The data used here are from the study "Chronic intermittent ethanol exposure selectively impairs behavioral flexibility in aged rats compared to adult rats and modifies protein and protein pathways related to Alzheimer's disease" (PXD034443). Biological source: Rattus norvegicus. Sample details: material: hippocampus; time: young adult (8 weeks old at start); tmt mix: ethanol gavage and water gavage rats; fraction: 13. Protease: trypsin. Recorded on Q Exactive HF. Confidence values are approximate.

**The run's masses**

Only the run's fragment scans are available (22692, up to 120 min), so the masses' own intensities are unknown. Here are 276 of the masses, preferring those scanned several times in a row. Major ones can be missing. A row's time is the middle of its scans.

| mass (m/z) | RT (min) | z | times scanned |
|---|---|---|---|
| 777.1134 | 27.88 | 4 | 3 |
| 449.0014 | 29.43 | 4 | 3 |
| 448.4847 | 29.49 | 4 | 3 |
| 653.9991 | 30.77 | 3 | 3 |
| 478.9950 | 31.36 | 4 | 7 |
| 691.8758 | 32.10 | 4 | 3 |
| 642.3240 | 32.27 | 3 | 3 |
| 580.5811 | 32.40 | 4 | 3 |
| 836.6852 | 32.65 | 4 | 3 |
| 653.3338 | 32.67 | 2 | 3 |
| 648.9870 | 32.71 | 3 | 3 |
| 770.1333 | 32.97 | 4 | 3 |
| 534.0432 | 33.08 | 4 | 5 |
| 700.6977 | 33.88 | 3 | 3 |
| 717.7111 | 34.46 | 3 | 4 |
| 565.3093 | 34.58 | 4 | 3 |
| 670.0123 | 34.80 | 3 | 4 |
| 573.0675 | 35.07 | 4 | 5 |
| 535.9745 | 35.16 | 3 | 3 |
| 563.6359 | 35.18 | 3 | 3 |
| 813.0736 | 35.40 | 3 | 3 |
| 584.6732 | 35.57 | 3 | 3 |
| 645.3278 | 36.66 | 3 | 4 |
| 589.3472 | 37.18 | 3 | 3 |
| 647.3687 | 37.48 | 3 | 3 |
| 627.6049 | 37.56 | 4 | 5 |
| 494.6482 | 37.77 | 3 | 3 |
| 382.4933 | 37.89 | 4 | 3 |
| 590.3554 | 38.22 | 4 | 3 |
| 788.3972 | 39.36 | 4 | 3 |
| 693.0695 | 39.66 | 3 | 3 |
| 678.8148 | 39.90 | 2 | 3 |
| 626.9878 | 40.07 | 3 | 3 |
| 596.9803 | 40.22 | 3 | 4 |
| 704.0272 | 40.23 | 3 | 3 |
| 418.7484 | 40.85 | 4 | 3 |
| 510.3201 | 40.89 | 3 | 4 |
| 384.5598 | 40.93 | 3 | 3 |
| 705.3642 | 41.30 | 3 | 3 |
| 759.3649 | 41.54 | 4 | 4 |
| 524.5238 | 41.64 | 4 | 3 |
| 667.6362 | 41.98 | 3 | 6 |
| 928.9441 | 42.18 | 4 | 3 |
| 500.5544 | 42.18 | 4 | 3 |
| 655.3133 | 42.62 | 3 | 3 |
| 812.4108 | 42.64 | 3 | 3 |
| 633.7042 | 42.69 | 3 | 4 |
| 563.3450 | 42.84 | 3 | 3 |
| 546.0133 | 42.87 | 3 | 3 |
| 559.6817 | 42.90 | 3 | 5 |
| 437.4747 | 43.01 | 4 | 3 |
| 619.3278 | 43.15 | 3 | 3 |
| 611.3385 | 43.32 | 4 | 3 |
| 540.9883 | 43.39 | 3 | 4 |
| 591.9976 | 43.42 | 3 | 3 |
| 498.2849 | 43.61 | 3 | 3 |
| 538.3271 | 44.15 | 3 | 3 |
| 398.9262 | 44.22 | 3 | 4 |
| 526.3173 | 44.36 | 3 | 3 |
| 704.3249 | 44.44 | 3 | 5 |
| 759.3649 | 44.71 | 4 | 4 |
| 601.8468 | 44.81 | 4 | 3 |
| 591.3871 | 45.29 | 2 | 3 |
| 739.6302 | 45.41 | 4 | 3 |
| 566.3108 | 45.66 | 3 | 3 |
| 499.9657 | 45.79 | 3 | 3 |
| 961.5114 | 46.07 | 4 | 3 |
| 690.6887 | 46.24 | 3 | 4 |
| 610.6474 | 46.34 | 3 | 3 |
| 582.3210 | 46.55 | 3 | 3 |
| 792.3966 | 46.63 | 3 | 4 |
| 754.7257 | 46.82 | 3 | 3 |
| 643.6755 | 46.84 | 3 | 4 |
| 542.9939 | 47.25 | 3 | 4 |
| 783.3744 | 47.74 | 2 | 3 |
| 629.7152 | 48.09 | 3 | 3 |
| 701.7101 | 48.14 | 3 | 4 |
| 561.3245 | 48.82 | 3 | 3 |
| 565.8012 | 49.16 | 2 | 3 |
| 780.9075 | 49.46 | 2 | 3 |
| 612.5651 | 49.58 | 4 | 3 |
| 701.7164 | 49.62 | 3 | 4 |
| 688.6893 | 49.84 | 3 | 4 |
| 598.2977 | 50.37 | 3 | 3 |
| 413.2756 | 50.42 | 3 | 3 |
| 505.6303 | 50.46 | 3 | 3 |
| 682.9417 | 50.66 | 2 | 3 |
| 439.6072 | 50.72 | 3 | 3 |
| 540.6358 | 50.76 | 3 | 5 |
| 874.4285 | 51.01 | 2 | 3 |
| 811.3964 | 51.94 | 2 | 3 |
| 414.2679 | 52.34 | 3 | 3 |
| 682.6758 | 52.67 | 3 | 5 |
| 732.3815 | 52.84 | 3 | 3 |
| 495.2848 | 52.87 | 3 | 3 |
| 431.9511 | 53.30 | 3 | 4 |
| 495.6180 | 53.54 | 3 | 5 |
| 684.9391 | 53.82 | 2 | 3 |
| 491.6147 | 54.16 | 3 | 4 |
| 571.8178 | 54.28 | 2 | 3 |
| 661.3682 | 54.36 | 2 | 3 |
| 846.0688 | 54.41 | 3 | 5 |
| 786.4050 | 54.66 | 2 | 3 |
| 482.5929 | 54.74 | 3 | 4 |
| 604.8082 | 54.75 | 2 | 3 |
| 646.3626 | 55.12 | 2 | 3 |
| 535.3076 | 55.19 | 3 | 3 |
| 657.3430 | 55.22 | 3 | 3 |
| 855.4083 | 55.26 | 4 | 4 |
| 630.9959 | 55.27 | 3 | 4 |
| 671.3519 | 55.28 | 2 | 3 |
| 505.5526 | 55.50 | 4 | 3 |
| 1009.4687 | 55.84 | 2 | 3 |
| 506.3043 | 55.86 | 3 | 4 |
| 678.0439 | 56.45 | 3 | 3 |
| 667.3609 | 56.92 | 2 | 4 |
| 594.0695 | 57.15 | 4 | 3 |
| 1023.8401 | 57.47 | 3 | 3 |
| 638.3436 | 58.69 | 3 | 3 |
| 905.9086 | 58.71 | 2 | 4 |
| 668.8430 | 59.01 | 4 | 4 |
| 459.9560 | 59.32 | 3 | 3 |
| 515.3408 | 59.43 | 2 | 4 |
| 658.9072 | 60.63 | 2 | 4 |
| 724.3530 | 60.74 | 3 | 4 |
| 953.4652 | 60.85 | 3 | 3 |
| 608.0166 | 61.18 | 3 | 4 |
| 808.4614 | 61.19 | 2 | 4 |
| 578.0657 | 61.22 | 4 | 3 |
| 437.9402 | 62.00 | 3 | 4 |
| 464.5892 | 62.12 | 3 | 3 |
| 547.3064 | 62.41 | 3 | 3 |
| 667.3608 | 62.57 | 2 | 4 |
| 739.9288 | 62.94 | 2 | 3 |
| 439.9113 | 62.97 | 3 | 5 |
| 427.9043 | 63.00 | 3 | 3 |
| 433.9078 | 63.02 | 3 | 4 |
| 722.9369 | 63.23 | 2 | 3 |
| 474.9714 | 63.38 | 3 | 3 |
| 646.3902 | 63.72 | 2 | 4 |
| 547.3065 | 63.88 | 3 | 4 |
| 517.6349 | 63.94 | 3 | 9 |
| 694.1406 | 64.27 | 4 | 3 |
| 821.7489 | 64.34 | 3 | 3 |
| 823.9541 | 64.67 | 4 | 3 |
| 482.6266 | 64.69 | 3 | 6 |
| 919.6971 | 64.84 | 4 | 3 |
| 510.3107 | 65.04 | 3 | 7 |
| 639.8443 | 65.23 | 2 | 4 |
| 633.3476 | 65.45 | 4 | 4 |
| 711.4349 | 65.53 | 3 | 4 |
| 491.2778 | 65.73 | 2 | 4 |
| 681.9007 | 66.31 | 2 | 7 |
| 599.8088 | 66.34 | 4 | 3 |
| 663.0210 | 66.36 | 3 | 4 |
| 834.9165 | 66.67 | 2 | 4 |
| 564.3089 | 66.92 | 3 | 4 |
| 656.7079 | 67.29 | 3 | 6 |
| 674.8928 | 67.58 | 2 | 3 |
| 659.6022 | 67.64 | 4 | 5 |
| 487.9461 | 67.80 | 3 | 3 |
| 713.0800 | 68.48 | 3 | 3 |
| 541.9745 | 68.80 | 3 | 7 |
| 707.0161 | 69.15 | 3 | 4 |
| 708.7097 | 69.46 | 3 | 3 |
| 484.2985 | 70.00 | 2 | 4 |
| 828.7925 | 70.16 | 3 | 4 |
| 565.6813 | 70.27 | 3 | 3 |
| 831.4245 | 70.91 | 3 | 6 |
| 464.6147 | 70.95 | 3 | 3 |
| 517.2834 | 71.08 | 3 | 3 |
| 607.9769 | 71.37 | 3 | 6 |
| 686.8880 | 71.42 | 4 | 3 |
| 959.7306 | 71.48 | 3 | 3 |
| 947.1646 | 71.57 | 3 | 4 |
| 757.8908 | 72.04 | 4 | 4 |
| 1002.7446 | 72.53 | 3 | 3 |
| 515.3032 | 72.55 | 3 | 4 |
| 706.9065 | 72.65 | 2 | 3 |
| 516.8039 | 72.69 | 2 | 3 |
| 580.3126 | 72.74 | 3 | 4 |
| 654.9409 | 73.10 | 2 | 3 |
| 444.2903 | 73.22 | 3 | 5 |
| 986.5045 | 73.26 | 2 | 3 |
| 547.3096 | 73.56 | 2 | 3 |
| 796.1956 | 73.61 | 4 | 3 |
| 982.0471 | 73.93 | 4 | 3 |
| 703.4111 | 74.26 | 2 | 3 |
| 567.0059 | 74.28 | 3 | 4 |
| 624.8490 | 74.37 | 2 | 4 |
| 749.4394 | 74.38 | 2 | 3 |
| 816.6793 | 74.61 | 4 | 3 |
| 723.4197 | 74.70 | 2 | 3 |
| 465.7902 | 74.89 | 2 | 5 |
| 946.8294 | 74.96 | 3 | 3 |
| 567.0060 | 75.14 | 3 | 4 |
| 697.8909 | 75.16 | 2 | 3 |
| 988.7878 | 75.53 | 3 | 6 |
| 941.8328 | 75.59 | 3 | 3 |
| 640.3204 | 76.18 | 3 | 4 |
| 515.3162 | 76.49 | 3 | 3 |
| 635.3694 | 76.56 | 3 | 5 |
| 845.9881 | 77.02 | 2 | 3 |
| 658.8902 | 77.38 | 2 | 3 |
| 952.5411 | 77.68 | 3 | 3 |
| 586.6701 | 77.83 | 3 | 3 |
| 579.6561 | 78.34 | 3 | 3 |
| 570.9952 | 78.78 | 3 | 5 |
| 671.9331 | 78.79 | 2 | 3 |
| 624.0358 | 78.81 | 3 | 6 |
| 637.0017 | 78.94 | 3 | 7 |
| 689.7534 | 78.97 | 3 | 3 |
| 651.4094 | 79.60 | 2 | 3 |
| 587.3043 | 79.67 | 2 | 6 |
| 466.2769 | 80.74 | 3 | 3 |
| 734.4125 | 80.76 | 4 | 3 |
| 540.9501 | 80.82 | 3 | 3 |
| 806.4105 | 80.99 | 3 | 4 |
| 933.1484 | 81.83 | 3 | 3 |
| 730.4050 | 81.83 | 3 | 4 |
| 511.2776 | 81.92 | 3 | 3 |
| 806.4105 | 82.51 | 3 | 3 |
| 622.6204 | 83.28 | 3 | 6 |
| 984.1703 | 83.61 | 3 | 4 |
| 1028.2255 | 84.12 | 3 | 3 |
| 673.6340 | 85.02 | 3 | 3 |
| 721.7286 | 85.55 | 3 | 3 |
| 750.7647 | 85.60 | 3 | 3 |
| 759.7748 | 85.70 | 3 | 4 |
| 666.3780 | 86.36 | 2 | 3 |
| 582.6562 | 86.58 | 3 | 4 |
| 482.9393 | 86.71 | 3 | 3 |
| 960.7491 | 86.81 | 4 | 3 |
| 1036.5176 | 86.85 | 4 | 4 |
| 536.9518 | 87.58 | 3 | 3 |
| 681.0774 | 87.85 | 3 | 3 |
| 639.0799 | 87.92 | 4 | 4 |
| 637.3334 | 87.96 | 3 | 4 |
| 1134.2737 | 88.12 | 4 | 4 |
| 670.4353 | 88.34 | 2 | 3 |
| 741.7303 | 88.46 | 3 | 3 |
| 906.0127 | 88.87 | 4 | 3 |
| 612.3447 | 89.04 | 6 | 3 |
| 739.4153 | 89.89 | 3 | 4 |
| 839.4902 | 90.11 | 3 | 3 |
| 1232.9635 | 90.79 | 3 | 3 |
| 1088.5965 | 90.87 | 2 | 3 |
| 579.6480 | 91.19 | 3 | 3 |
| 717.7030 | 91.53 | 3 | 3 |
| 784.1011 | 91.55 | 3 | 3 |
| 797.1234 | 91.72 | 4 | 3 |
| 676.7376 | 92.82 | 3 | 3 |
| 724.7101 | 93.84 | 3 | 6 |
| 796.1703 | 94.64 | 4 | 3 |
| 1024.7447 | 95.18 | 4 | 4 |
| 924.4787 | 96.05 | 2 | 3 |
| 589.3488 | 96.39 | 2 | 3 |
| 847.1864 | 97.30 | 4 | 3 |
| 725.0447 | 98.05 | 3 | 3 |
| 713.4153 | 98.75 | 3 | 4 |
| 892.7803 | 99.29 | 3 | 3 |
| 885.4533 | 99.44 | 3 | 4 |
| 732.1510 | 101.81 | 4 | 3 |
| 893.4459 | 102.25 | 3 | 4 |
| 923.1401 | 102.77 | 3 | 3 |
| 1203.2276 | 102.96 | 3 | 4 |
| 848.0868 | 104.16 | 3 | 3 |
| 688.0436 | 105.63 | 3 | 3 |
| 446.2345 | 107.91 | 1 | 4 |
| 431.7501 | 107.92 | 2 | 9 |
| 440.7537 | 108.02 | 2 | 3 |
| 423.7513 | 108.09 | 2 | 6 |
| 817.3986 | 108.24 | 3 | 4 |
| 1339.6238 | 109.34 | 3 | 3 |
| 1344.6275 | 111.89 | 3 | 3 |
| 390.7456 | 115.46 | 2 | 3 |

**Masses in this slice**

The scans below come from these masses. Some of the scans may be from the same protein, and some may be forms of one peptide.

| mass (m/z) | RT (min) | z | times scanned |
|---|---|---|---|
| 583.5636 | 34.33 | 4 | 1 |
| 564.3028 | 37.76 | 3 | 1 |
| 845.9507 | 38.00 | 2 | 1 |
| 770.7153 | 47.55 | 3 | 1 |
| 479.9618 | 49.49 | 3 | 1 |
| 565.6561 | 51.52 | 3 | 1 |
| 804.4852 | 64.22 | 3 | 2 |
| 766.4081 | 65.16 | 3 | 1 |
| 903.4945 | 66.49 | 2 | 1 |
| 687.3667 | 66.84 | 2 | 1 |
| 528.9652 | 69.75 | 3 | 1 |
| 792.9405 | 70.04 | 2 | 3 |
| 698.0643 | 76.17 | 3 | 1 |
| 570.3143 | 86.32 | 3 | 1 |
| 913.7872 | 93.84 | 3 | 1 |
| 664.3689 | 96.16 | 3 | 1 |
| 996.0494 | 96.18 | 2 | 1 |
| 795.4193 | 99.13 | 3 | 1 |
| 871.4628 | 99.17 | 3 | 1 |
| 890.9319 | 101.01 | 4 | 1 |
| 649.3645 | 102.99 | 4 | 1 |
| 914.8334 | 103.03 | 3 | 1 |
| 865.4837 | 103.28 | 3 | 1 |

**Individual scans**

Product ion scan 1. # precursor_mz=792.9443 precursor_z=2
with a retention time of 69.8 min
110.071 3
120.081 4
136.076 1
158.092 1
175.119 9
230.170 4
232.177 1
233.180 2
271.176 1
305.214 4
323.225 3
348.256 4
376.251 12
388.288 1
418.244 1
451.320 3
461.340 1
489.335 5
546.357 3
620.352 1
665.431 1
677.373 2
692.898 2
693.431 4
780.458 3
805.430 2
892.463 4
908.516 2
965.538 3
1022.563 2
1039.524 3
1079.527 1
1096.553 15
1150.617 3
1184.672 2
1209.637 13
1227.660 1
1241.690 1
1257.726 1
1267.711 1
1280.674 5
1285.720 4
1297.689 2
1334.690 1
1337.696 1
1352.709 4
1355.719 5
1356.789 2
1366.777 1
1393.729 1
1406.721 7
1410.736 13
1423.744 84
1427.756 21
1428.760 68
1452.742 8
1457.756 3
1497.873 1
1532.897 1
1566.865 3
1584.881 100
Call: (tmtpro)-AIGFSQGGQFLR - secure
Source protein: Palmitoyl-protein thioesterase 1 (Ppt1, P45479)
Ion assignments: 1584.881 = p, 1096.553 = y10, 1209.637 = y11, 376.251 = b1, 175.119 = y1, 489.335 = b2, 305.214 = whole tag, 892.463 = y8, 693.431 = b4, 348.256 = a1, 120.081 = imm(F), 1150.617 = b9, 546.357 = b3, 780.458 = b5, 1039.524 = y9, 965.538 = b7, 677.373 = y6, 908.516 = b6, 1022.563 = b8, 805.430 = y7, 1297.689 = b10, 665.431 = a4, 1079.527 = y10-17, 271.176 = y2-17, 418.244 = y3-17, 158.092 = y1-17, 620.352 = y5, 461.340 = a2

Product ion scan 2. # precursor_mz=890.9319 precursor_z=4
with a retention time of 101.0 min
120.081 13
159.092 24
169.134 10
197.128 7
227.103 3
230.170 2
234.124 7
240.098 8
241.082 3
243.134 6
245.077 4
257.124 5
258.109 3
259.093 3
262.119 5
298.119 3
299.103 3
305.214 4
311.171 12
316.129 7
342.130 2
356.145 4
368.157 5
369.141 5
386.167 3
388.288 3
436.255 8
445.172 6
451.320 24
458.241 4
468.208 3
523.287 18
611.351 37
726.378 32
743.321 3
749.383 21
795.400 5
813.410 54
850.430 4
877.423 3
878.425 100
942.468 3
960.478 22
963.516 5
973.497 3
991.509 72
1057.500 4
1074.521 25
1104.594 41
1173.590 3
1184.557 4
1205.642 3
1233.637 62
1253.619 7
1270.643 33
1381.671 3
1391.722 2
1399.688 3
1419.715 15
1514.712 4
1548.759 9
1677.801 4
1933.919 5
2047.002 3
Call: (tmtpro)-MSPEEILEWEEQQLDEPVNFSDC(cam)K(tmtpro) - secure
Source protein: Chloride channel protein 2 (Clcn2, P35525)
Ion assignments: 878.425 = b5, 991.509 = b6, 1233.637 = b8, 813.410 = y4, 1104.594 = b7, 611.351 = y2, 1270.643 = y8, 726.378 = y3, 1074.521 = y6, 451.320 = y1, 159.092 = imm(W), 960.478 = y5, 749.383 = b4, 523.287 = b2, 1419.715 = b9, 120.081 = imm(F), 311.171 = internal PVN, 169.134 = internal PV-28, 1548.759 = b10, 436.255 = b1, 240.098 = internal EQ-18, 316.129 = internal EW, 1253.619 = y8-17, 234.124 = internal NF-28, 197.128 = internal PV, 243.134 = internal EI, 445.172 = internal EWE, 963.516 = a6, 368.157 = internal EQQ-18, 1933.919 = b13, 262.119 = internal NF, 795.400 = y4-18, 257.124 = internal QQ, 1677.801 = b11, 850.430 = a5, 1514.712 = y10, 305.214 = whole tag, 356.145 = internal PEE, 458.241 = internal PVNF, 245.077 = internal DE, 1057.500 = y6-17, 298.119 = internal EW-18, 386.167 = internal EQQ, 241.082 = internal EE-18, 1399.688 = y9, 1173.590 = y7, 258.109 = internal EQ, 259.093 = internal EE, 1205.642 = a8, 973.497 = b6-18, 1381.671 = y9-18, 2047.002 = b14, 942.468 = y13^2, 227.103 = internal PE, 342.130 = internal DEP, 1391.722 = a9

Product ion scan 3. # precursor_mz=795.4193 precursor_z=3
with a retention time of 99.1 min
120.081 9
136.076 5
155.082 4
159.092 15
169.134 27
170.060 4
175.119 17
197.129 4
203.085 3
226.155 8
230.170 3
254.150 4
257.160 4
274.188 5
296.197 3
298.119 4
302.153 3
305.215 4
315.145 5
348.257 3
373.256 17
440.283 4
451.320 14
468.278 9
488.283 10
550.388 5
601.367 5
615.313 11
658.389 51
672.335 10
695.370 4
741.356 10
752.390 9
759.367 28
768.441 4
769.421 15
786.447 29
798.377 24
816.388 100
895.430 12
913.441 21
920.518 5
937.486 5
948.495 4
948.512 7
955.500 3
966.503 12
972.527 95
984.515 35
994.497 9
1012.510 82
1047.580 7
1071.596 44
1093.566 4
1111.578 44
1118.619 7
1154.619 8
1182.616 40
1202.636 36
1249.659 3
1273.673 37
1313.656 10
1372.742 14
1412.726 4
Call: (tmtpro)-YM(ox)GSGPVVAMVWQGLDVVR - secure
Source protein: Nucleoside diphosphate kinase (Nme3, A6HCY6)
Ion assignments: 816.388 = b5, 972.527 = y8, 1012.510 = b7, 658.389 = y6, 1111.578 = b8, 1071.596 = y9, 1182.616 = b9, 1273.673 = y11, 1202.636 = y10, 984.515 = a7, 786.447 = y7, 759.367 = b4, 169.134 = internal PV-28, 798.377 = b5-18, 913.441 = b6, 373.256 = y3, 175.119 = y1, 159.092 = imm(W), 769.421 = y7-17, 1372.742 = y12, 895.430 = b6-18, 615.313 = b2, 741.356 = b4-18, 672.335 = b3, 1313.656 = b10, 488.283 = y4, 752.390 = b5-64, 468.278 = b1, 994.497 = b7-18, 1154.619 = a9, 1047.580 = b8-64, 948.512 = b7-64, 1118.619 = b9-64, 274.188 = y2, 601.367 = y5, 136.076 = imm(Y), 315.145 = internal WQ, 1412.726 = b11, 254.150 = internal GPV, 197.129 = internal PV, 695.370 = b4-64, 155.082 = internal GP, 305.215 = whole tag, 440.283 = a1, 257.160 = y2-17, 1093.566 = b8-18, 768.441 = y7-18, 955.500 = y8-17, 1249.659 = b10-64, 296.197 = internal PVV, 302.153 = internal VAM, 203.085 = internal AM

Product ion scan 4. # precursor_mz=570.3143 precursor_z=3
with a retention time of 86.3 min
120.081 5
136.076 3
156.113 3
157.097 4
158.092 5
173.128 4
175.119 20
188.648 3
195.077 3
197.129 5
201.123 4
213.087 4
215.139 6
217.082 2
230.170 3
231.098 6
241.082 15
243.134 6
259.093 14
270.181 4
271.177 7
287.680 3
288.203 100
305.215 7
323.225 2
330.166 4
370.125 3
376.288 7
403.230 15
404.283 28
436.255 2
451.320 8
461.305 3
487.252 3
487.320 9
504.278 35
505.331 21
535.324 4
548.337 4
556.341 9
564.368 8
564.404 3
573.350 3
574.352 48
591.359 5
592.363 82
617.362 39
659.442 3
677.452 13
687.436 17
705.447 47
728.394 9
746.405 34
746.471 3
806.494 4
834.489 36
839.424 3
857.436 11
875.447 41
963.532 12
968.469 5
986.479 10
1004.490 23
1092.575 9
Call: (tmtpro)-VTSLEEELTDLR - secure
Source protein: peptidylprolyl isomerase (Fkbp15, A0A8I6A7U0)
Ion assignments: 288.203 = y2, 592.363 = b3, 574.352 = b3-18, 705.447 = b4, 875.447 = y7, 617.362 = y5, 834.489 = b5, 504.278 = y4, 746.405 = y6, 404.283 = b1, 1004.490 = y8, 505.331 = b2, 175.119 = y1, 687.436 = b4-18, 241.082 = internal EE-18, 403.230 = y3, 259.093 = internal EE, 677.452 = a4, 963.532 = b6, 857.436 = y7-18, 986.479 = y8-18, 487.320 = b2-18, 728.394 = y6-18, 1092.575 = b7, 564.368 = a3, 376.288 = a1, 271.177 = y2-17, 305.215 = whole tag, 231.098 = internal EE-28, 243.134 = internal LE, 215.139 = internal LT, 197.129 = internal LT-18, 158.092 = y1-17, 173.128 = internal SL-28, 806.494 = a5, 201.123 = internal SL, 330.166 = internal SLE, 487.252 = y4-17, 217.082 = internal TD

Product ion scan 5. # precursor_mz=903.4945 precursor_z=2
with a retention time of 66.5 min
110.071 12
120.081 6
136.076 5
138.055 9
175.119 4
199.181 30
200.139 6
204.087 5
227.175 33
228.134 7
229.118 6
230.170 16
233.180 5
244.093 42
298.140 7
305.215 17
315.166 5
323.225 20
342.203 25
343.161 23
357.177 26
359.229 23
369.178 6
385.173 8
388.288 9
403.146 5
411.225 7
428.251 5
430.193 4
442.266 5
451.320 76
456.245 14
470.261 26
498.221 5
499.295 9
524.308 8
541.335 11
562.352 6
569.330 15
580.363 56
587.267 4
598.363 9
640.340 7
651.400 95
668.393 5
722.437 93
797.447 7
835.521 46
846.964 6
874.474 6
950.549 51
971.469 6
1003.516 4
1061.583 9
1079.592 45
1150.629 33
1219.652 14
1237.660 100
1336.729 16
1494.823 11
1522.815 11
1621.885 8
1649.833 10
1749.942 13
Call: LLDQVSAEDLAAEK(tmtpro) - secure
Source protein: Biliverdin reductase A (Blvra, P46844)
Ion assignments: 1237.660 = y9, 651.400 = y3, 722.437 = y4, 451.320 = y1, 580.363 = y2, 950.549 = y6, 835.521 = y5, 1079.592 = y7, 244.093 = internal DQ, 1150.629 = y8, 227.175 = b2, 199.181 = a2, 470.261 = b4, 357.177 = internal LDQ, 342.203 = b3, 343.161 = internal DQV, 305.215 = whole tag, 1336.729 = y10, 569.330 = b5, 456.245 = internal LDQV, 1219.652 = y9-18, 541.335 = a5, 1061.583 = y7-18, 228.134 = internal QV, 971.469 = b9, 562.352 = y2-18, 200.139 = internal QV-28, 229.118 = internal LD, 403.146 = internal SAED, 315.166 = internal QVS, 442.266 = a4, 430.193 = internal DQVS

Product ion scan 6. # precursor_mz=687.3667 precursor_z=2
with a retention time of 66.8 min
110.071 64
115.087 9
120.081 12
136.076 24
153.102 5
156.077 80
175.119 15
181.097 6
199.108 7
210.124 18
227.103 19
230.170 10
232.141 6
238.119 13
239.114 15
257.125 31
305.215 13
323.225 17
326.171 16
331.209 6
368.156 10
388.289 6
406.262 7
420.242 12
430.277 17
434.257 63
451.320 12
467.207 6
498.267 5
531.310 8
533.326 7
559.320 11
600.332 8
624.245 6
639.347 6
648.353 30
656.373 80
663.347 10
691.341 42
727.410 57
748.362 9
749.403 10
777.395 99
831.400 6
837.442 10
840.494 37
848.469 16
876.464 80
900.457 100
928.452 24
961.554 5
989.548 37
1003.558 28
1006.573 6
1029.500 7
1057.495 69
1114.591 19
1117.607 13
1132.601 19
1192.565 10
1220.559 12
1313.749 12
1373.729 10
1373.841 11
Call: (tmtpro)-DLDEVLQTH - secure
Source protein: Ribosome maturation protein SBDS (Sbds, Q5RK30)
Ion assignments: 777.395 = b4, 876.464 = b5, 156.077 = y1, 110.071 = imm(H), 989.548 = b6, 257.125 = y2, 648.353 = b3, 848.469 = a5, 239.114 = y2-18, 305.215 = whole tag, 1117.607 = b7, 420.242 = b1, 368.156 = y3-17, 1373.729 = p, 749.403 = a4, 533.326 = b2, 498.267 = y4, 961.554 = a6

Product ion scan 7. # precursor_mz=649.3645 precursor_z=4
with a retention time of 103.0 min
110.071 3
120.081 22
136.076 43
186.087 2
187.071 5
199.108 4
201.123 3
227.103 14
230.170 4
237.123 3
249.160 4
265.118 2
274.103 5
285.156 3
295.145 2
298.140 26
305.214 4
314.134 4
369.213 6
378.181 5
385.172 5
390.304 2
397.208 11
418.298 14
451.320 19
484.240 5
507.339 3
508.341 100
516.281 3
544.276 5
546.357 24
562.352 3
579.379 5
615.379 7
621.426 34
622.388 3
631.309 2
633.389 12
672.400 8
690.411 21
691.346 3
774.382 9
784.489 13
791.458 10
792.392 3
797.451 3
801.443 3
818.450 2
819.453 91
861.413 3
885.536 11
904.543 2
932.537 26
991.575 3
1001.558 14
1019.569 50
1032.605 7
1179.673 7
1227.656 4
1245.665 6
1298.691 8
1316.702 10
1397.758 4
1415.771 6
Call: (tmtpro)-LQSGELSPEAVFFTYLGK(tmtpro) - secure
Source protein: Fatty-acid amide hydrolase 1 (Faah, P97612)
Ion assignments: 508.341 = y2, 819.453 = b5, 1019.569 = b7, 136.076 = imm(Y), 621.426 = y3, 298.140 = internal PEA, 932.537 = b6, 546.357 = b2, 120.081 = imm(F), 690.411 = b4, 451.320 = y1, 418.298 = b1, 227.103 = internal PE, 1001.558 = b7-18, 784.489 = y4, 633.389 = b3, 885.536 = y5, 397.208 = internal PEAV, 791.458 = a5, 1316.702 = b10, 1298.691 = b10-18, 672.400 = b4-18, 1032.605 = y6, 615.379 = b3-18, 1179.673 = y7, 1415.771 = b11, 1245.665 = b9, 544.276 = internal PEAVF, 187.071 = internal GE, 385.172 = internal SPEA, 274.103 = internal SGE, 1397.758 = b11-18, 305.214 = whole tag, 1227.656 = b9-18, 314.134 = internal SPE, 199.108 = internal PE-28, 991.575 = a7, 801.443 = b5-18, 237.123 = internal TY-28, 691.346 = internal PEAVFF, 201.123 = internal LS, 390.304 = a1, 295.145 = internal FF, 904.543 = a6, 265.118 = internal TY

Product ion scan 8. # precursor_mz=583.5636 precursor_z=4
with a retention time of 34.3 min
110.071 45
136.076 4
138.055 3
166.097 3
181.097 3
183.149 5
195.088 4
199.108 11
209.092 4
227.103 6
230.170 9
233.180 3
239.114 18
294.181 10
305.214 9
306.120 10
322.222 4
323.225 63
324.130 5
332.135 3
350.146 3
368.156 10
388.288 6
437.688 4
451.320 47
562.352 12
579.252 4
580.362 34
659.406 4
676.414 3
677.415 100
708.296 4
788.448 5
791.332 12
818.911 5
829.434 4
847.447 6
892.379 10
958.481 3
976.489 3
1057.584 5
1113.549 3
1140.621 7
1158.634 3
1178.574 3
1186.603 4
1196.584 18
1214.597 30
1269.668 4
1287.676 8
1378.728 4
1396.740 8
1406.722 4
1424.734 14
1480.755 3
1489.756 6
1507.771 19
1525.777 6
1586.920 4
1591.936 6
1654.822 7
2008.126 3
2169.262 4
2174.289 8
Call: (tmtpro)-HTEPNETTPLTEPEK(tmtpro) - secure
Source protein: Neural cell adhesion molecule 1 (Ncam1, P13596)
Ion assignments: 677.415 = y3, 451.320 = y1, 110.071 = imm(H), 580.362 = y2, 1214.597 = b8, 1507.771 = b11-18, 1196.584 = b8-18, 1424.734 = b10, 562.352 = y2-18, 199.108 = internal TP, 305.214 = whole tag, 1396.740 = a10, 1654.822 = b12, 227.103 = internal EP, 1525.777 = b11, 818.911 = b12-18^2, 788.448 = y4-18, 1186.603 = a8, 1406.722 = b10-18, 659.406 = y3-18, 209.092 = internal EP-18, 181.097 = internal TP-18, 1113.549 = b7

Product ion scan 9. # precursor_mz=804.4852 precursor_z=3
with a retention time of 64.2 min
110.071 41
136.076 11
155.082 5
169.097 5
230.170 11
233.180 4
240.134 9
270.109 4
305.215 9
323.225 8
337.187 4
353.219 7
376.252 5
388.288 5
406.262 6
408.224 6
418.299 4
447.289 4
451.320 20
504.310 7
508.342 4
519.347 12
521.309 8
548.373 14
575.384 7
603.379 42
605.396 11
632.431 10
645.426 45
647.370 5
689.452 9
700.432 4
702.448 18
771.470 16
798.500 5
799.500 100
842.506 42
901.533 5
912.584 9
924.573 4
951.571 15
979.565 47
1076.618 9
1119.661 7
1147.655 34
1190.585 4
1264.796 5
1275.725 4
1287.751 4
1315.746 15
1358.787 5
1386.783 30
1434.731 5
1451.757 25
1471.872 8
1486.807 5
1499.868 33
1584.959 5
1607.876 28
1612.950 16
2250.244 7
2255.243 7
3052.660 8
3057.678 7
Call: (tmtpro)-AAGVPAAHPAPAALLPGPPK(tmtpro) - secure
Source protein: Neuronal tyrosine-phosphorylated phosphoinositide-3-kinase adaptor 1 (Nyap1, D3ZDP7)
Ion assignments: 799.500 = y5, 979.565 = b8, 645.426 = y3, 842.506 = b7, 603.379 = b4, 110.071 = imm(H), 1147.655 = b10, 1499.868 = b14, 1386.783 = b13, 451.320 = y1, 702.448 = y4, 1612.950 = b15, 771.470 = b6, 1315.746 = b12, 951.571 = a8, 548.373 = y2, 240.134 = internal PAA, 305.215 = whole tag, 912.584 = y6, 1076.618 = b9, 521.309 = internal PAPAAL, 1471.872 = a14, 353.219 = internal PAAL, 1119.661 = a10, 575.384 = a4, 504.310 = b3, 408.224 = internal PAPAA, 1264.796 = y10, 1358.787 = a13, 376.252 = b1, 169.097 = internal PA, 1584.959 = a15, 155.082 = internal PG, 1287.751 = a12, 337.187 = internal PAPA, 447.289 = b2, 700.432 = b5

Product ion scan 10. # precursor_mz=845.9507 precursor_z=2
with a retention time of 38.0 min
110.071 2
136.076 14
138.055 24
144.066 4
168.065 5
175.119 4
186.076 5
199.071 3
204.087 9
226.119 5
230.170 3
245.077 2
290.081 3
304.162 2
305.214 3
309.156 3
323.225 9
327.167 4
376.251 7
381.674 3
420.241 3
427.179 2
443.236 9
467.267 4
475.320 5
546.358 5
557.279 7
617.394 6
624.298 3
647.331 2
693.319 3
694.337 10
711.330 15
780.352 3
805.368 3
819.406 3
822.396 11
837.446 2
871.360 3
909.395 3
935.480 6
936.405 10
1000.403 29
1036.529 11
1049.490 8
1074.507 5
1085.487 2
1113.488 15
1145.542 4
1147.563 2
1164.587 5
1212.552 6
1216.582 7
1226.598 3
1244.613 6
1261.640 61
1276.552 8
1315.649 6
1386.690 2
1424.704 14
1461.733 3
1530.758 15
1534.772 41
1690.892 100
Call: (tmtpro)-AVAAPATTAAEEER - probable
Source protein: Large neutral amino acids transporter small subunit 1 (Slc7a5, Q63016)
Ion assignments: 1690.892 = p, 1216.582 = y12, 376.251 = b1, 1315.649 = y13, 617.394 = b4, 475.320 = b2, 546.358 = b3, 1074.507 = y10, 1145.542 = y11, 175.119 = y1, 805.368 = y7, 305.214 = whole tag, 304.162 = y2

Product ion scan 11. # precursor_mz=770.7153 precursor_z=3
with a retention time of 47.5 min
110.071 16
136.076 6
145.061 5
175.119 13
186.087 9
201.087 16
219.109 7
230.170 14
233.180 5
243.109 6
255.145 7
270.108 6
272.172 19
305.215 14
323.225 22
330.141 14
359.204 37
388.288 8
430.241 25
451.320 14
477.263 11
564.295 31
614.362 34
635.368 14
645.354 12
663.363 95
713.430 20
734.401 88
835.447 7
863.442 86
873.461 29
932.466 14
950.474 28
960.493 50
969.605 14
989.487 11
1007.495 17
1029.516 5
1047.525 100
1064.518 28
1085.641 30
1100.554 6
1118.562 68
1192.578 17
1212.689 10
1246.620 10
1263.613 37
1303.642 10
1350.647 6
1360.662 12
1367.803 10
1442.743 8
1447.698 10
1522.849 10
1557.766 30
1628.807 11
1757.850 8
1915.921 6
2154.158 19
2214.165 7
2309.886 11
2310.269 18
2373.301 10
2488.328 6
Call: (tmtpro)-GDSVAESGGQASSC(cam)VALASPR - secure
Source protein: PWWP domain-containing DNA repair factor 3A (Pwwp3a, B1H224)
Ion assignments: 1047.525 = y10, 663.363 = b4, 734.401 = b5, 863.442 = b6, 1118.562 = y11, 960.493 = y9, 359.204 = y3, 1263.613 = b11, 614.362 = y6, 564.295 = b3, 873.461 = y8, 950.474 = b7, 1064.518 = b9, 430.241 = y4, 713.430 = y7, 272.172 = y2, 1192.578 = b10, 1007.495 = b8, 201.087 = internal AE, 330.141 = internal SGGQ, 932.466 = b7-18, 635.368 = a4, 305.215 = whole tag, 175.119 = y1, 1360.662 = y14, 645.354 = b4-18, 989.487 = b8-18, 477.263 = b2, 1246.620 = y12, 1303.642 = y13, 1447.698 = y15, 186.087 = internal GQ, 835.447 = a6, 255.145 = y2-17, 243.109 = internal GGQ, 1350.647 = b12, 1100.554 = y11-18, 145.061 = internal SG, 1029.516 = y10-18

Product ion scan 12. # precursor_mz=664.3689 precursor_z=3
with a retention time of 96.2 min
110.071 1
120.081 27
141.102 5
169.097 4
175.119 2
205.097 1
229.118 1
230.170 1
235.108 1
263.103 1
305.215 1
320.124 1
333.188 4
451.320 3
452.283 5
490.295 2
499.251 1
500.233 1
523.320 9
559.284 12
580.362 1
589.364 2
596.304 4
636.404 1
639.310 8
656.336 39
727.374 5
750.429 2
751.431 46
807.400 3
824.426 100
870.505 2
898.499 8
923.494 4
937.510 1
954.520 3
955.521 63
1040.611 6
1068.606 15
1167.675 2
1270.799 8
Call: (tmtpro)-FALDFGLVPAPPEGTR - secure
Source protein: trans-L-3-hydroxyproline dehydratase (L3hypdh, A6HC29)
Ion assignments: 824.426 = y8, 955.521 = b6, 751.431 = b4, 656.336 = y6, 120.081 = imm(F), 1068.606 = b7, 559.284 = y5, 523.320 = b2, 898.499 = b5, 639.310 = y6-17, 1040.611 = a7, 452.283 = b1, 727.374 = y7, 141.102 = internal PA-28, 169.097 = internal PA, 333.188 = y3, 923.494 = y9, 807.400 = y8-17, 175.119 = y1, 1167.675 = b8, 870.505 = a5, 305.215 = whole tag, 229.118 = internal LD, 235.108 = internal DF-28, 205.097 = internal FG, 263.103 = internal DF, 937.510 = b6-18, 636.404 = b3, 320.124 = internal DFG

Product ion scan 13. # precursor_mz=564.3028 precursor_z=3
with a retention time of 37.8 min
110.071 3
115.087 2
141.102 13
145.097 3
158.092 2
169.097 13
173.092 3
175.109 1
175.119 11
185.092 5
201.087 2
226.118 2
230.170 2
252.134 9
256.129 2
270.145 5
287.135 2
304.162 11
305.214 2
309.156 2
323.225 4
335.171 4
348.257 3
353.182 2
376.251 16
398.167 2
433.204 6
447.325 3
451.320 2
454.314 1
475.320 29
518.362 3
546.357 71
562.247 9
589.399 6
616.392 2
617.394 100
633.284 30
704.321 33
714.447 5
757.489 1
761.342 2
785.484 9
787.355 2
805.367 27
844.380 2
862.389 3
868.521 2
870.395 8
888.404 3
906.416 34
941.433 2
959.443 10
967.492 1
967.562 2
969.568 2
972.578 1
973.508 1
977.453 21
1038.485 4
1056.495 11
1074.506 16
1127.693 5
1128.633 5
Same neutral mass as scan 10, at another charge and at about the same time. Shared peaks include scan 10's b1, b2, b3, b4, y1, y2, y7 and y10.
Call: (tmtpro)-AVAAPATTAAEEER - secure
Source protein: Large neutral amino acids transporter small subunit 1 (Slc7a5, Q63016)
Ion assignments: 617.394 = b4, 546.357 = b3, 906.416 = y8, 704.321 = y6, 633.284 = y5, 475.320 = b2, 805.367 = y7, 977.453 = y9, 1074.506 = y10, 376.251 = b1, 141.102 = internal AP-28, 169.097 = internal AP, 1056.495 = y10-18, 304.162 = y2, 175.119 = y1, 959.443 = y9-18, 562.247 = y4, 785.484 = b6, 252.134 = internal PAT-18, 589.399 = a4, 433.204 = y3, 270.145 = internal PAT, 714.447 = b5, 518.362 = a3, 348.257 = a1, 888.404 = y8-18, 447.325 = a2, 173.092 = internal AT, 145.097 = internal AT-28, 305.214 = whole tag, 158.092 = y1-17, 969.568 = b8-18, 787.355 = y7-18, 287.135 = y2-17, 868.521 = b7-18, 201.087 = internal AE, 757.489 = a6

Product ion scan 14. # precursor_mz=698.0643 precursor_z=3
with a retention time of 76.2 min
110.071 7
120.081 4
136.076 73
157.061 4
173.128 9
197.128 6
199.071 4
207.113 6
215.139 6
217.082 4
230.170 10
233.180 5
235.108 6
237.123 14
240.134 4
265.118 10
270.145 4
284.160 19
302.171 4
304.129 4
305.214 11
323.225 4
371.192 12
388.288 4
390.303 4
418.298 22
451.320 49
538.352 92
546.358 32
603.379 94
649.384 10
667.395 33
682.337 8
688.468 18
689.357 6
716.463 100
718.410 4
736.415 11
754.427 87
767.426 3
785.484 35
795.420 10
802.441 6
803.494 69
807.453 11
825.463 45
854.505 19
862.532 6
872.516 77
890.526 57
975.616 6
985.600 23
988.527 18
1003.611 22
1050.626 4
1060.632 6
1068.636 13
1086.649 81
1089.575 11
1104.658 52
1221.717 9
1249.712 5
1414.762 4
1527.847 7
Call: (tmtpro)-LQGLSSLTYASESK(tmtpro) - secure
Source protein: Tetratricopeptide repeat protein 39C (Ttc39c, Q0VGK2)
Ion assignments: 716.463 = b4, 603.379 = b3, 538.352 = y2, 754.427 = y4, 1086.649 = b8-18, 872.516 = b6-18, 136.076 = imm(Y), 803.494 = b5, 890.526 = b6, 1104.658 = b8, 451.320 = y1, 825.463 = y5, 785.484 = b5-18, 667.395 = y3, 546.358 = b2, 985.600 = b7-18, 1003.611 = b7, 418.298 = b1, 284.160 = internal SLT-18, 688.468 = a4, 988.527 = y6, 237.123 = internal TY-28, 807.453 = y5-18, 305.214 = whole tag, 736.415 = y4-18, 1089.575 = y7, 265.118 = internal TY, 649.384 = y3-18, 975.616 = a7, 197.128 = internal LT-18, 235.108 = internal YA, 207.113 = internal YA-28, 215.139 = internal LT, 862.532 = a6, 1249.712 = b9-18, 217.082 = internal SE, 199.071 = internal SE-18, 302.171 = internal SLT, 390.303 = a1

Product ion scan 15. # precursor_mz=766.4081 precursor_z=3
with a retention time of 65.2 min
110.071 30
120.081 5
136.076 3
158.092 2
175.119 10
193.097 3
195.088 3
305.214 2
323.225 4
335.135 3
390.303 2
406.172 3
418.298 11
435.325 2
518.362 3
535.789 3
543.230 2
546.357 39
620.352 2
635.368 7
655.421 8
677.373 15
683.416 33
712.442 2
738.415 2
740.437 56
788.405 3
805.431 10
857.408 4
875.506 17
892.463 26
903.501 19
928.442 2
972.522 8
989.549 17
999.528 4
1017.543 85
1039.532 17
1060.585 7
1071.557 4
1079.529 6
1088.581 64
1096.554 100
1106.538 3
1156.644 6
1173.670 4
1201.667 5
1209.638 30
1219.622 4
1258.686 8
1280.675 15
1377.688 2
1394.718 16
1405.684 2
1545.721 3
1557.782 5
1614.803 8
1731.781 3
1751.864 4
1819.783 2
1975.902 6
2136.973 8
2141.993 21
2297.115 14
Compared with scan 1, this peptide measures about 712.33 Da heavier. The peaks in common include that scan's y1, y5, y6, y7, y8, y9, y10 and y11. Shifted by that mass: scan 1's b1 to 1088.581 (b7 here), b2 to 1201.667 (b8 here), b3 to 1258.686 (b9 here).
Call: (tmtpro)-LQHGYNAIGFSQGGQFLR - secure
Source protein: Palmitoyl-protein thioesterase 1 (Ppt1, P45479)
Ion assignments: 1096.554 = y10, 1017.543 = b6, 1088.581 = b7, 740.437 = b4, 546.357 = b2, 683.416 = b3, 110.071 = imm(H), 1209.638 = y11, 892.463 = y8, 903.501 = b5, 989.549 = a6, 1039.532 = y9, 875.506 = a5, 1394.718 = y13, 677.373 = y6, 1280.675 = y12, 418.298 = b1, 175.119 = y1, 805.431 = y7, 655.421 = a3, 1614.803 = y15, 1258.686 = b9, 1060.585 = a7, 1079.529 = y10-17, 1557.782 = y14, 1201.667 = b8, 120.081 = imm(F), 1173.670 = a8, 1071.557 = b7-17, 999.528 = b6-18, 1751.864 = y16, 788.405 = y7-17, 518.362 = a2, 136.076 = imm(Y), 335.135 = internal GYN, 535.789 = b7-18^2, 195.088 = internal HG, 406.172 = internal GYNA, 712.442 = a4, 158.092 = y1-17, 390.303 = a1, 1377.688 = y13-17, 620.352 = y5, 305.214 = whole tag

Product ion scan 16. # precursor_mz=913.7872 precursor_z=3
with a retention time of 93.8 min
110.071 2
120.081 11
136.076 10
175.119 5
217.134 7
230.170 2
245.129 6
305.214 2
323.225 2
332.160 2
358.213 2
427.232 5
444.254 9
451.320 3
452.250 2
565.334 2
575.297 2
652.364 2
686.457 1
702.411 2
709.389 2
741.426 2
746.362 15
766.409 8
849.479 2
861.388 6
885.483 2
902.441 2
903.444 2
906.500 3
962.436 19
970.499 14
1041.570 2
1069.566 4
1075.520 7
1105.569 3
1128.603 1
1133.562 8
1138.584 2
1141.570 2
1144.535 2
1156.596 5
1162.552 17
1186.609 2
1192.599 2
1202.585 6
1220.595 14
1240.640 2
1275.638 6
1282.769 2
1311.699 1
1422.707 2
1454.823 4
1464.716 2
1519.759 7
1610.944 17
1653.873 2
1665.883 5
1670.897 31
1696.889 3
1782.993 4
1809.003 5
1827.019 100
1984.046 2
Call: (tmtpro)-M(ox)LSGGFGYSPFLSITDGNMPATR - secure
Source protein: Myeloid leukemia factor 2 (Mlf2, A0ABK0LWT5)
Ion assignments: 962.436 = y9, 1162.552 = y11, 746.362 = y7, 970.499 = b7, 1220.595 = b9, 120.081 = imm(F), 136.076 = imm(Y), 444.254 = y4, 766.409 = b5, 1133.562 = b8, 1519.759 = y14, 217.134 = internal PF-28, 1075.520 = y10, 1202.585 = b9-18, 861.388 = y8, 1275.638 = y12, 245.129 = internal PF, 175.119 = y1, 427.232 = y4-17, 1156.596 = b9-64, 1069.566 = b8-64, 906.500 = b7-64, 1105.569 = a8, 1422.707 = y13, 565.334 = b2, 652.364 = b3, 575.297 = y5, 849.479 = b6-64, 358.213 = internal PFL, 332.160 = internal SPF, 452.250 = b1, 1192.599 = a9, 305.214 = whole tag, 709.389 = b4, 1464.716 = b11, 702.411 = b5-64

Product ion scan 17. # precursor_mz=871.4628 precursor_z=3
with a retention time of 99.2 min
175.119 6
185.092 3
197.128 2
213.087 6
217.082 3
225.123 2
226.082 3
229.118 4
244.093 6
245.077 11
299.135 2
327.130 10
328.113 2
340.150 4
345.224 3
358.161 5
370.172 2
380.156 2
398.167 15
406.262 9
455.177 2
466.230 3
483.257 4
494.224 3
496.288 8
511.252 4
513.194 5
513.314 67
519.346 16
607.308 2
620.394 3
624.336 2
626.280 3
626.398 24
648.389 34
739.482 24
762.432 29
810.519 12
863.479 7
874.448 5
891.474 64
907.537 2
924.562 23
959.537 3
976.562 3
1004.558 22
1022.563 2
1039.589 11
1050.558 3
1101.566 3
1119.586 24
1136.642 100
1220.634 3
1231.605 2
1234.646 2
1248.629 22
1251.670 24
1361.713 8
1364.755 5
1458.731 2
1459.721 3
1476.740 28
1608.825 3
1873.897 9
Call: (tmtpro)-TLENELDELDPDNALLPAGLR - secure
Source protein: Tropomodulin-1 (Tmod1, P70567)
Ion assignments: 1136.642 = y11, 513.314 = y5, 891.474 = b5, 648.389 = b3, 762.432 = b4, 1476.740 = b10, 1251.670 = y12, 739.482 = y7, 626.398 = y6, 1119.586 = b7, 924.562 = y9, 1248.629 = b8, 1004.558 = b6, 519.346 = b2, 398.167 = internal PDNA, 810.519 = y8, 245.077 = internal DE, 1039.589 = y10, 327.130 = internal PDN, 406.262 = b1, 1873.897 = b14, 1361.713 = b9, 496.288 = y5-17, 863.479 = a5, 244.093 = internal EN, 175.119 = y1, 213.087 = internal DP, 874.448 = b5-17, 358.161 = internal ELD, 1364.755 = y13, 340.150 = internal ELD-18, 511.252 = internal PDNAL, 229.118 = internal LD, 226.082 = internal EN-18, 1608.825 = y15, 217.082 = internal DE-28, 185.092 = internal DP-28, 1459.721 = b10-17, 1101.566 = b7-18, 976.562 = a6, 345.224 = y3, 1220.634 = a8, 620.394 = a3, 1458.731 = b10-18, 1234.646 = y12-17, 328.113 = internal DPD, 1022.563 = y10-17, 624.336 = internal PDNALL, 1231.605 = b8-17, 907.537 = y9-17

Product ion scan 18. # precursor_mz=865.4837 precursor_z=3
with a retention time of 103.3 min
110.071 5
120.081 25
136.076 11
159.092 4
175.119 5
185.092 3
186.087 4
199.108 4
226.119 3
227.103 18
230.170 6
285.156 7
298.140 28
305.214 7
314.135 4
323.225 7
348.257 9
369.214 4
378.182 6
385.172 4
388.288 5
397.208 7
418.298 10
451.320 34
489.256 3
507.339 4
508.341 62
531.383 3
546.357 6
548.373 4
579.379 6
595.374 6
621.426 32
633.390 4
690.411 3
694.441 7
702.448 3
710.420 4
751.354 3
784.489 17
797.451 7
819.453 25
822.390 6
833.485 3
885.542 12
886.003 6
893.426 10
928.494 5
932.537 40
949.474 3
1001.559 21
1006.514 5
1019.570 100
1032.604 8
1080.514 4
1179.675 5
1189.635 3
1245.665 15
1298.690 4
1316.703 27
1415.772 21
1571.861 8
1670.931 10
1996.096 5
The same neutral mass as scan 7, at another charge and at about the same time. The peaks in common include scan 7's b11, y1, y2, y3, y4, y5, y6 and y7.
Call: (tmtpro)-LQSGELSPEAVFFTYLGK(tmtpro) - secure
Source protein: Fatty-acid amide hydrolase 1 (Faah, P97612)
Ion assignments: 1019.570 = b7, 508.341 = y2, 932.537 = b6, 451.320 = y1, 621.426 = y3, 298.140 = internal PEA, 1316.703 = b10, 819.453 = b5, 120.081 = imm(F), 1001.559 = b7-18, 1415.772 = b11, 227.103 = internal PE, 784.489 = y4, 1245.665 = b9, 885.542 = y5, 136.076 = imm(Y), 418.298 = b1, 1032.604 = y6, 305.214 = whole tag, 397.208 = internal PEAV, 546.357 = b2, 1179.675 = y7, 199.108 = internal PE-28, 314.135 = internal SPE, 385.172 = internal SPEA, 1298.690 = b10-18, 633.390 = b3, 690.411 = b4, 185.092 = internal SP

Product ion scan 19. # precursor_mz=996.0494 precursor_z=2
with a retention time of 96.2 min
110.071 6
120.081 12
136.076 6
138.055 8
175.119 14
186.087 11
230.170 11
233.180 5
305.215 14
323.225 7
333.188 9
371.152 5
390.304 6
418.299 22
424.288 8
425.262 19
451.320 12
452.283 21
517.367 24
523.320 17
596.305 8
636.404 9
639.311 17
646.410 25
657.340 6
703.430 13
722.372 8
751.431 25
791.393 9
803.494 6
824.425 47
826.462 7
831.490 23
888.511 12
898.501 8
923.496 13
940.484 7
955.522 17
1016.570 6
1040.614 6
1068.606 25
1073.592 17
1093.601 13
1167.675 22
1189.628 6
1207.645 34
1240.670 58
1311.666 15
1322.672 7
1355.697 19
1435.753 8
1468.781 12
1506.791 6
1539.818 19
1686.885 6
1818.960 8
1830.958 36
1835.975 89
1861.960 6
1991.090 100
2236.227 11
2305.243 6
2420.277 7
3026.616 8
Same neutral mass as scan 12, in a different charge state and at about the same time. The peaks in common include that scan's b5, b6, b7, b8, y1, y3, y8 and y9.
Call: (tmtpro)-FALDFGLVPAPPEGTR - secure
Source protein: trans-L-3-hydroxyproline dehydratase (L3hypdh, A6HC29)
Ion assignments: 1991.090 = p, 1240.670 = y12, 824.425 = y8, 751.431 = b4, 1068.606 = b7, 1167.675 = b8, 452.283 = b1, 1355.697 = y13, 1539.818 = y15, 523.320 = b2, 955.522 = b6, 639.311 = y6-17, 175.119 = y1, 305.215 = whole tag, 1093.601 = y11, 923.496 = y9, 1468.781 = y14, 120.081 = imm(F), 333.188 = y3, 636.404 = b3, 424.288 = a1, 898.501 = b5, 1040.614 = a7

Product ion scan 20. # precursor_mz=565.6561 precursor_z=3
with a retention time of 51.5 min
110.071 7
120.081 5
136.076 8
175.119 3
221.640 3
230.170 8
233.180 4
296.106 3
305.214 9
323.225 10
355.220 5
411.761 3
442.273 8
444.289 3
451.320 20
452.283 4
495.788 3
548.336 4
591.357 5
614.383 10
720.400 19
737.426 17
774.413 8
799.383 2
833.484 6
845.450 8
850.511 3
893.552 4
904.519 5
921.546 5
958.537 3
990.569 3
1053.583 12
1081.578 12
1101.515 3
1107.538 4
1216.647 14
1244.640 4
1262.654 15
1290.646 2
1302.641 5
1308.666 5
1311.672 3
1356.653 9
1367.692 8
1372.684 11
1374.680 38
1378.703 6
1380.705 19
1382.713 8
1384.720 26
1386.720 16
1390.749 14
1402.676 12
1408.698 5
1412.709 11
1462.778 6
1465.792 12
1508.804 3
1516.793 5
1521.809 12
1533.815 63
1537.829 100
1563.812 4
Call: (tmtpro)-RFEIAC(cam)YK(tmtpro) - secure
Source protein: Ribosome maturation protein SBDS (Sbds, Q5RK30)
Ion assignments: 451.320 = y1, 720.400 = b3-17, 737.426 = b3, 1216.647 = a7, 1053.583 = a6, 1081.578 = b6, 614.383 = y2, 305.214 = whole tag, 845.450 = y4, 774.413 = y3, 136.076 = imm(Y), 833.484 = b4-17, 921.546 = b5, 904.519 = b5-17, 120.081 = imm(F), 591.357 = b2-17, 1244.640 = b7, 893.552 = a5, 958.537 = y5, 850.511 = b4

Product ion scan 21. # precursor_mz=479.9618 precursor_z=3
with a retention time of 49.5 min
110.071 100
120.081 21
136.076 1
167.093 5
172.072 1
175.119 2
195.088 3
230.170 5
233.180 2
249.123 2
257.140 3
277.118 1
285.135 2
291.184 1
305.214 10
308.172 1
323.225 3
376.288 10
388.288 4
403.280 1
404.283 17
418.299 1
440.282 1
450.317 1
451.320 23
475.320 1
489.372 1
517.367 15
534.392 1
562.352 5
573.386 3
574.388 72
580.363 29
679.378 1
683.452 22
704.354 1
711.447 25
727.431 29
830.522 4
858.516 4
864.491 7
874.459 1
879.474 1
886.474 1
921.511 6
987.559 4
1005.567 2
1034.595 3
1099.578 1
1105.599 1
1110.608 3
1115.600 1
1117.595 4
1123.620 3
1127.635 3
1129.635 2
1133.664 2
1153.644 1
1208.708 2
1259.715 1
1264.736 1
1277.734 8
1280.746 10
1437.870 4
Call: (tmtpro)-VLGHFEK(tmtpro) - probable
Ion assignments: 110.071 = imm(H), 574.388 = b3, 580.363 = y2, 727.431 = y3, 711.447 = b4, 451.320 = y1, 683.452 = a4, 120.081 = imm(F), 404.283 = b1, 517.367 = b2, 376.288 = a1, 305.214 = whole tag, 864.491 = y4, 921.511 = y5, 562.352 = y2-18, 167.093 = internal GH-28, 830.522 = a5, 1437.870 = p, 987.559 = b6, 858.516 = b5, 1034.595 = y6, 195.088 = internal GH, 257.140 = internal HF-28, 285.135 = internal HF, 249.123 = internal FE-28, 308.172 = internal LGH, 489.372 = a2, 277.118 = internal FE

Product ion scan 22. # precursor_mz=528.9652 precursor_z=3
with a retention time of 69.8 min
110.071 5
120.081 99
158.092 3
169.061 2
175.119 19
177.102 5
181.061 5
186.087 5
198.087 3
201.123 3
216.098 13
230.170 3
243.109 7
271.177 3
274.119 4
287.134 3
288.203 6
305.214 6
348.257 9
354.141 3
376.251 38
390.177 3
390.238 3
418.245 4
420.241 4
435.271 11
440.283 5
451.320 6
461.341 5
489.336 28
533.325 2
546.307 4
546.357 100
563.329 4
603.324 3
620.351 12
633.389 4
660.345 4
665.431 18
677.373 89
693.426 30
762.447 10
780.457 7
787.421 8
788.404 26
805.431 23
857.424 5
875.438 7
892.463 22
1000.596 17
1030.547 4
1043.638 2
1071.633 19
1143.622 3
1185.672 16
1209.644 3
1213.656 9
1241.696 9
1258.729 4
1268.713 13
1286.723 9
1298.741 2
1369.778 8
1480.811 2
Same neutral mass as scan 1, at another charge and at about the same time. Recurring here: scan 1's b4, b5, y1, y5, y6, y7, y8 and y11.
Call: (tmtpro)-AIGFSQGGQFLR - secure
Source protein: Palmitoyl-protein thioesterase 1 (Ppt1, P45479)
Ion assignments: 546.357 = b3, 120.081 = imm(F), 677.373 = y6, 376.251 = b1, 693.426 = b4, 489.336 = b2, 788.404 = y7-17, 805.431 = y7, 892.463 = y8, 175.119 = y1, 665.431 = a4, 216.098 = internal SQ, 620.351 = y5, 435.271 = y3, 762.447 = b5-18, 348.257 = a1, 780.457 = b5, 875.438 = y8-17, 243.109 = internal QGG, 288.203 = y2, 305.214 = whole tag, 186.087 = internal QG, 461.341 = a2, 563.329 = y4, 546.307 = y4-17, 660.345 = y6-17, 418.245 = y3-17, 271.177 = y2-17, 158.092 = y1-17, 198.087 = internal SQ-18, 390.177 = internal GGQF, 1209.644 = y11, 603.324 = y5-17

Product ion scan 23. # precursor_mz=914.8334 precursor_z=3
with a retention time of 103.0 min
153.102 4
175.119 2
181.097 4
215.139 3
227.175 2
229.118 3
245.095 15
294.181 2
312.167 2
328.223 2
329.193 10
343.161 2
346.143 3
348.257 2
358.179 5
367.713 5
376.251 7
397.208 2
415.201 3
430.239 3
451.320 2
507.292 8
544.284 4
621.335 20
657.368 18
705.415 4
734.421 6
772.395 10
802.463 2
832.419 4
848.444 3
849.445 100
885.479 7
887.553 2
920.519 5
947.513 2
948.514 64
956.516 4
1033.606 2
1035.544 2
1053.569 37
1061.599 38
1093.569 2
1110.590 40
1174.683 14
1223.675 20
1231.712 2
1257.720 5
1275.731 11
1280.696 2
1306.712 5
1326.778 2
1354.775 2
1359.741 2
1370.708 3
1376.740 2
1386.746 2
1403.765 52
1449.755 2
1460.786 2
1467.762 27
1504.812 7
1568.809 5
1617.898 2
Call: (tmtpro)-AMNLDVLLTPM(ox)LGPALDLNTPGR - secure
Source protein: Fatty-acid amide hydrolase 1 (Faah, P97612)
Ion assignments: 849.445 = b5, 948.514 = b6, 1403.765 = y14-64, 1110.590 = y11, 1061.599 = b7, 1053.569 = y10, 1467.762 = y14, 621.335 = b3, 1223.675 = y12, 657.368 = y6, 245.095 = internal PM(ox), 1174.683 = b8, 1275.731 = b9, 329.193 = y3, 772.395 = y7, 507.292 = b2, 376.251 = b1, 885.479 = y8, 1504.812 = y15-64, 734.421 = b4, 1257.720 = b9-18, 358.179 = internal PM(ox)L, 1306.712 = y13-64, 1568.809 = y15, 920.519 = a6, 832.419 = b5-17, 956.516 = y9, 544.284 = y5, 430.239 = y4, 415.201 = internal PM(ox)LG, 215.139 = internal LT, 1370.708 = y13, 229.118 = internal LD, 346.143 = internal TPM(ox), 175.119 = y1, 1449.755 = y14-18, 312.167 = y3-17, 1033.606 = a7, 1617.898 = y16-64, 328.223 = internal LLT, 1093.569 = y11-17, 348.257 = a1, 1354.775 = b10-18, 343.161 = internal NLD, 397.208 = internal PALD, 227.175 = internal LL

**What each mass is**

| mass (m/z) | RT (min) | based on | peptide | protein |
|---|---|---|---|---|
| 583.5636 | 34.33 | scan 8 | (tmtpro)-HTEPNETTPLTEPEK(tmtpro) | Ncam1 |
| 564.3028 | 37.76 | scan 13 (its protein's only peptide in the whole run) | (tmtpro)-AVAAPATTAAEEER | Slc7a5 (rests on one peptide) |
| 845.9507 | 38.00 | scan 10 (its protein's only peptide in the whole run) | (tmtpro)-AVAAPATTAAEEER | Slc7a5 (rests on one peptide) |
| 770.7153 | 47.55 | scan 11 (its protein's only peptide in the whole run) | (tmtpro)-GDSVAESGGQASSC(cam)VALASPR | Pwwp3a (rests on one peptide) |
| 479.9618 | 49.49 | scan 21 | (tmtpro)-VLGHFEK(tmtpro) | - |
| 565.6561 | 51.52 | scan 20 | (tmtpro)-RFEIAC(cam)YK(tmtpro) | Sbds |
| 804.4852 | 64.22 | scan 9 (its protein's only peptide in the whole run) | (tmtpro)-AAGVPAAHPAPAALLPGPPK(tmtpro) | Nyap1 (rests on one peptide) |
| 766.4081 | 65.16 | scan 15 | (tmtpro)-LQHGYNAIGFSQGGQFLR | Ppt1 |
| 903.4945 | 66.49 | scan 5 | LLDQVSAEDLAAEK(tmtpro) | Blvra |
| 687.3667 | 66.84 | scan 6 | (tmtpro)-DLDEVLQTH | Sbds |
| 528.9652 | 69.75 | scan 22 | (tmtpro)-AIGFSQGGQFLR | Ppt1 |
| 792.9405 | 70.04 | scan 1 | (tmtpro)-AIGFSQGGQFLR | Ppt1 |
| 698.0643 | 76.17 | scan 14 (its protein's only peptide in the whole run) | (tmtpro)-LQGLSSLTYASESK(tmtpro) | Ttc39c (rests on one peptide) |
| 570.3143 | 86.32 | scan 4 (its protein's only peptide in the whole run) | (tmtpro)-VTSLEEELTDLR | Fkbp15 (rests on one peptide) |
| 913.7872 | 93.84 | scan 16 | (tmtpro)-M(ox)LSGGFGYSPFLSITDGNMPATR | Mlf2 |
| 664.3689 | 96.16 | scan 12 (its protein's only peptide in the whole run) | (tmtpro)-FALDFGLVPAPPEGTR | L3hypdh (rests on one peptide) |
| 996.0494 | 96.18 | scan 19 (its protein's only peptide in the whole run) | (tmtpro)-FALDFGLVPAPPEGTR | L3hypdh (rests on one peptide) |
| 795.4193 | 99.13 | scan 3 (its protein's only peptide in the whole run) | (tmtpro)-YM(ox)GSGPVVAMVWQGLDVVR | Nme3 (rests on one peptide) |
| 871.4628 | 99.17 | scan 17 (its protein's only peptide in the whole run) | (tmtpro)-TLENELDELDPDNALLPAGLR | Tmod1 (rests on one peptide) |
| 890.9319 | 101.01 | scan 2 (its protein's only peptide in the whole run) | (tmtpro)-MSPEEILEWEEQQLDEPVNFSDC(cam)K(tmtpro) | Clcn2 (rests on one peptide) |
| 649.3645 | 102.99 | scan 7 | (tmtpro)-LQSGELSPEAVFFTYLGK(tmtpro) | Faah |
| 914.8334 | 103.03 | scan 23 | (tmtpro)-AMNLDVLLTPM(ox)LGPALDLNTPGR | Faah |
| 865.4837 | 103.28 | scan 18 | (tmtpro)-LQSGELSPEAVFFTYLGK(tmtpro) | Faah |

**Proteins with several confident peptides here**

- Scans 1, 15 and 22: 2 peptides of Palmitoyl-protein thioesterase 1 (Ppt1, P45479). These scans cover residues 105-122 of its 306 residues.
- Scans 6 and 20: 2 peptides of Ribosome maturation protein SBDS (Sbds, Q5RK30). These scans cover residues 26-33 and 46-54 of its 250 residues.
- Scans 7, 18 and 23: 2 peptides of Fatty-acid amide hydrolase 1 (Faah, P97612). These scans cover residues 86-103 and 464-486 of its 579 residues.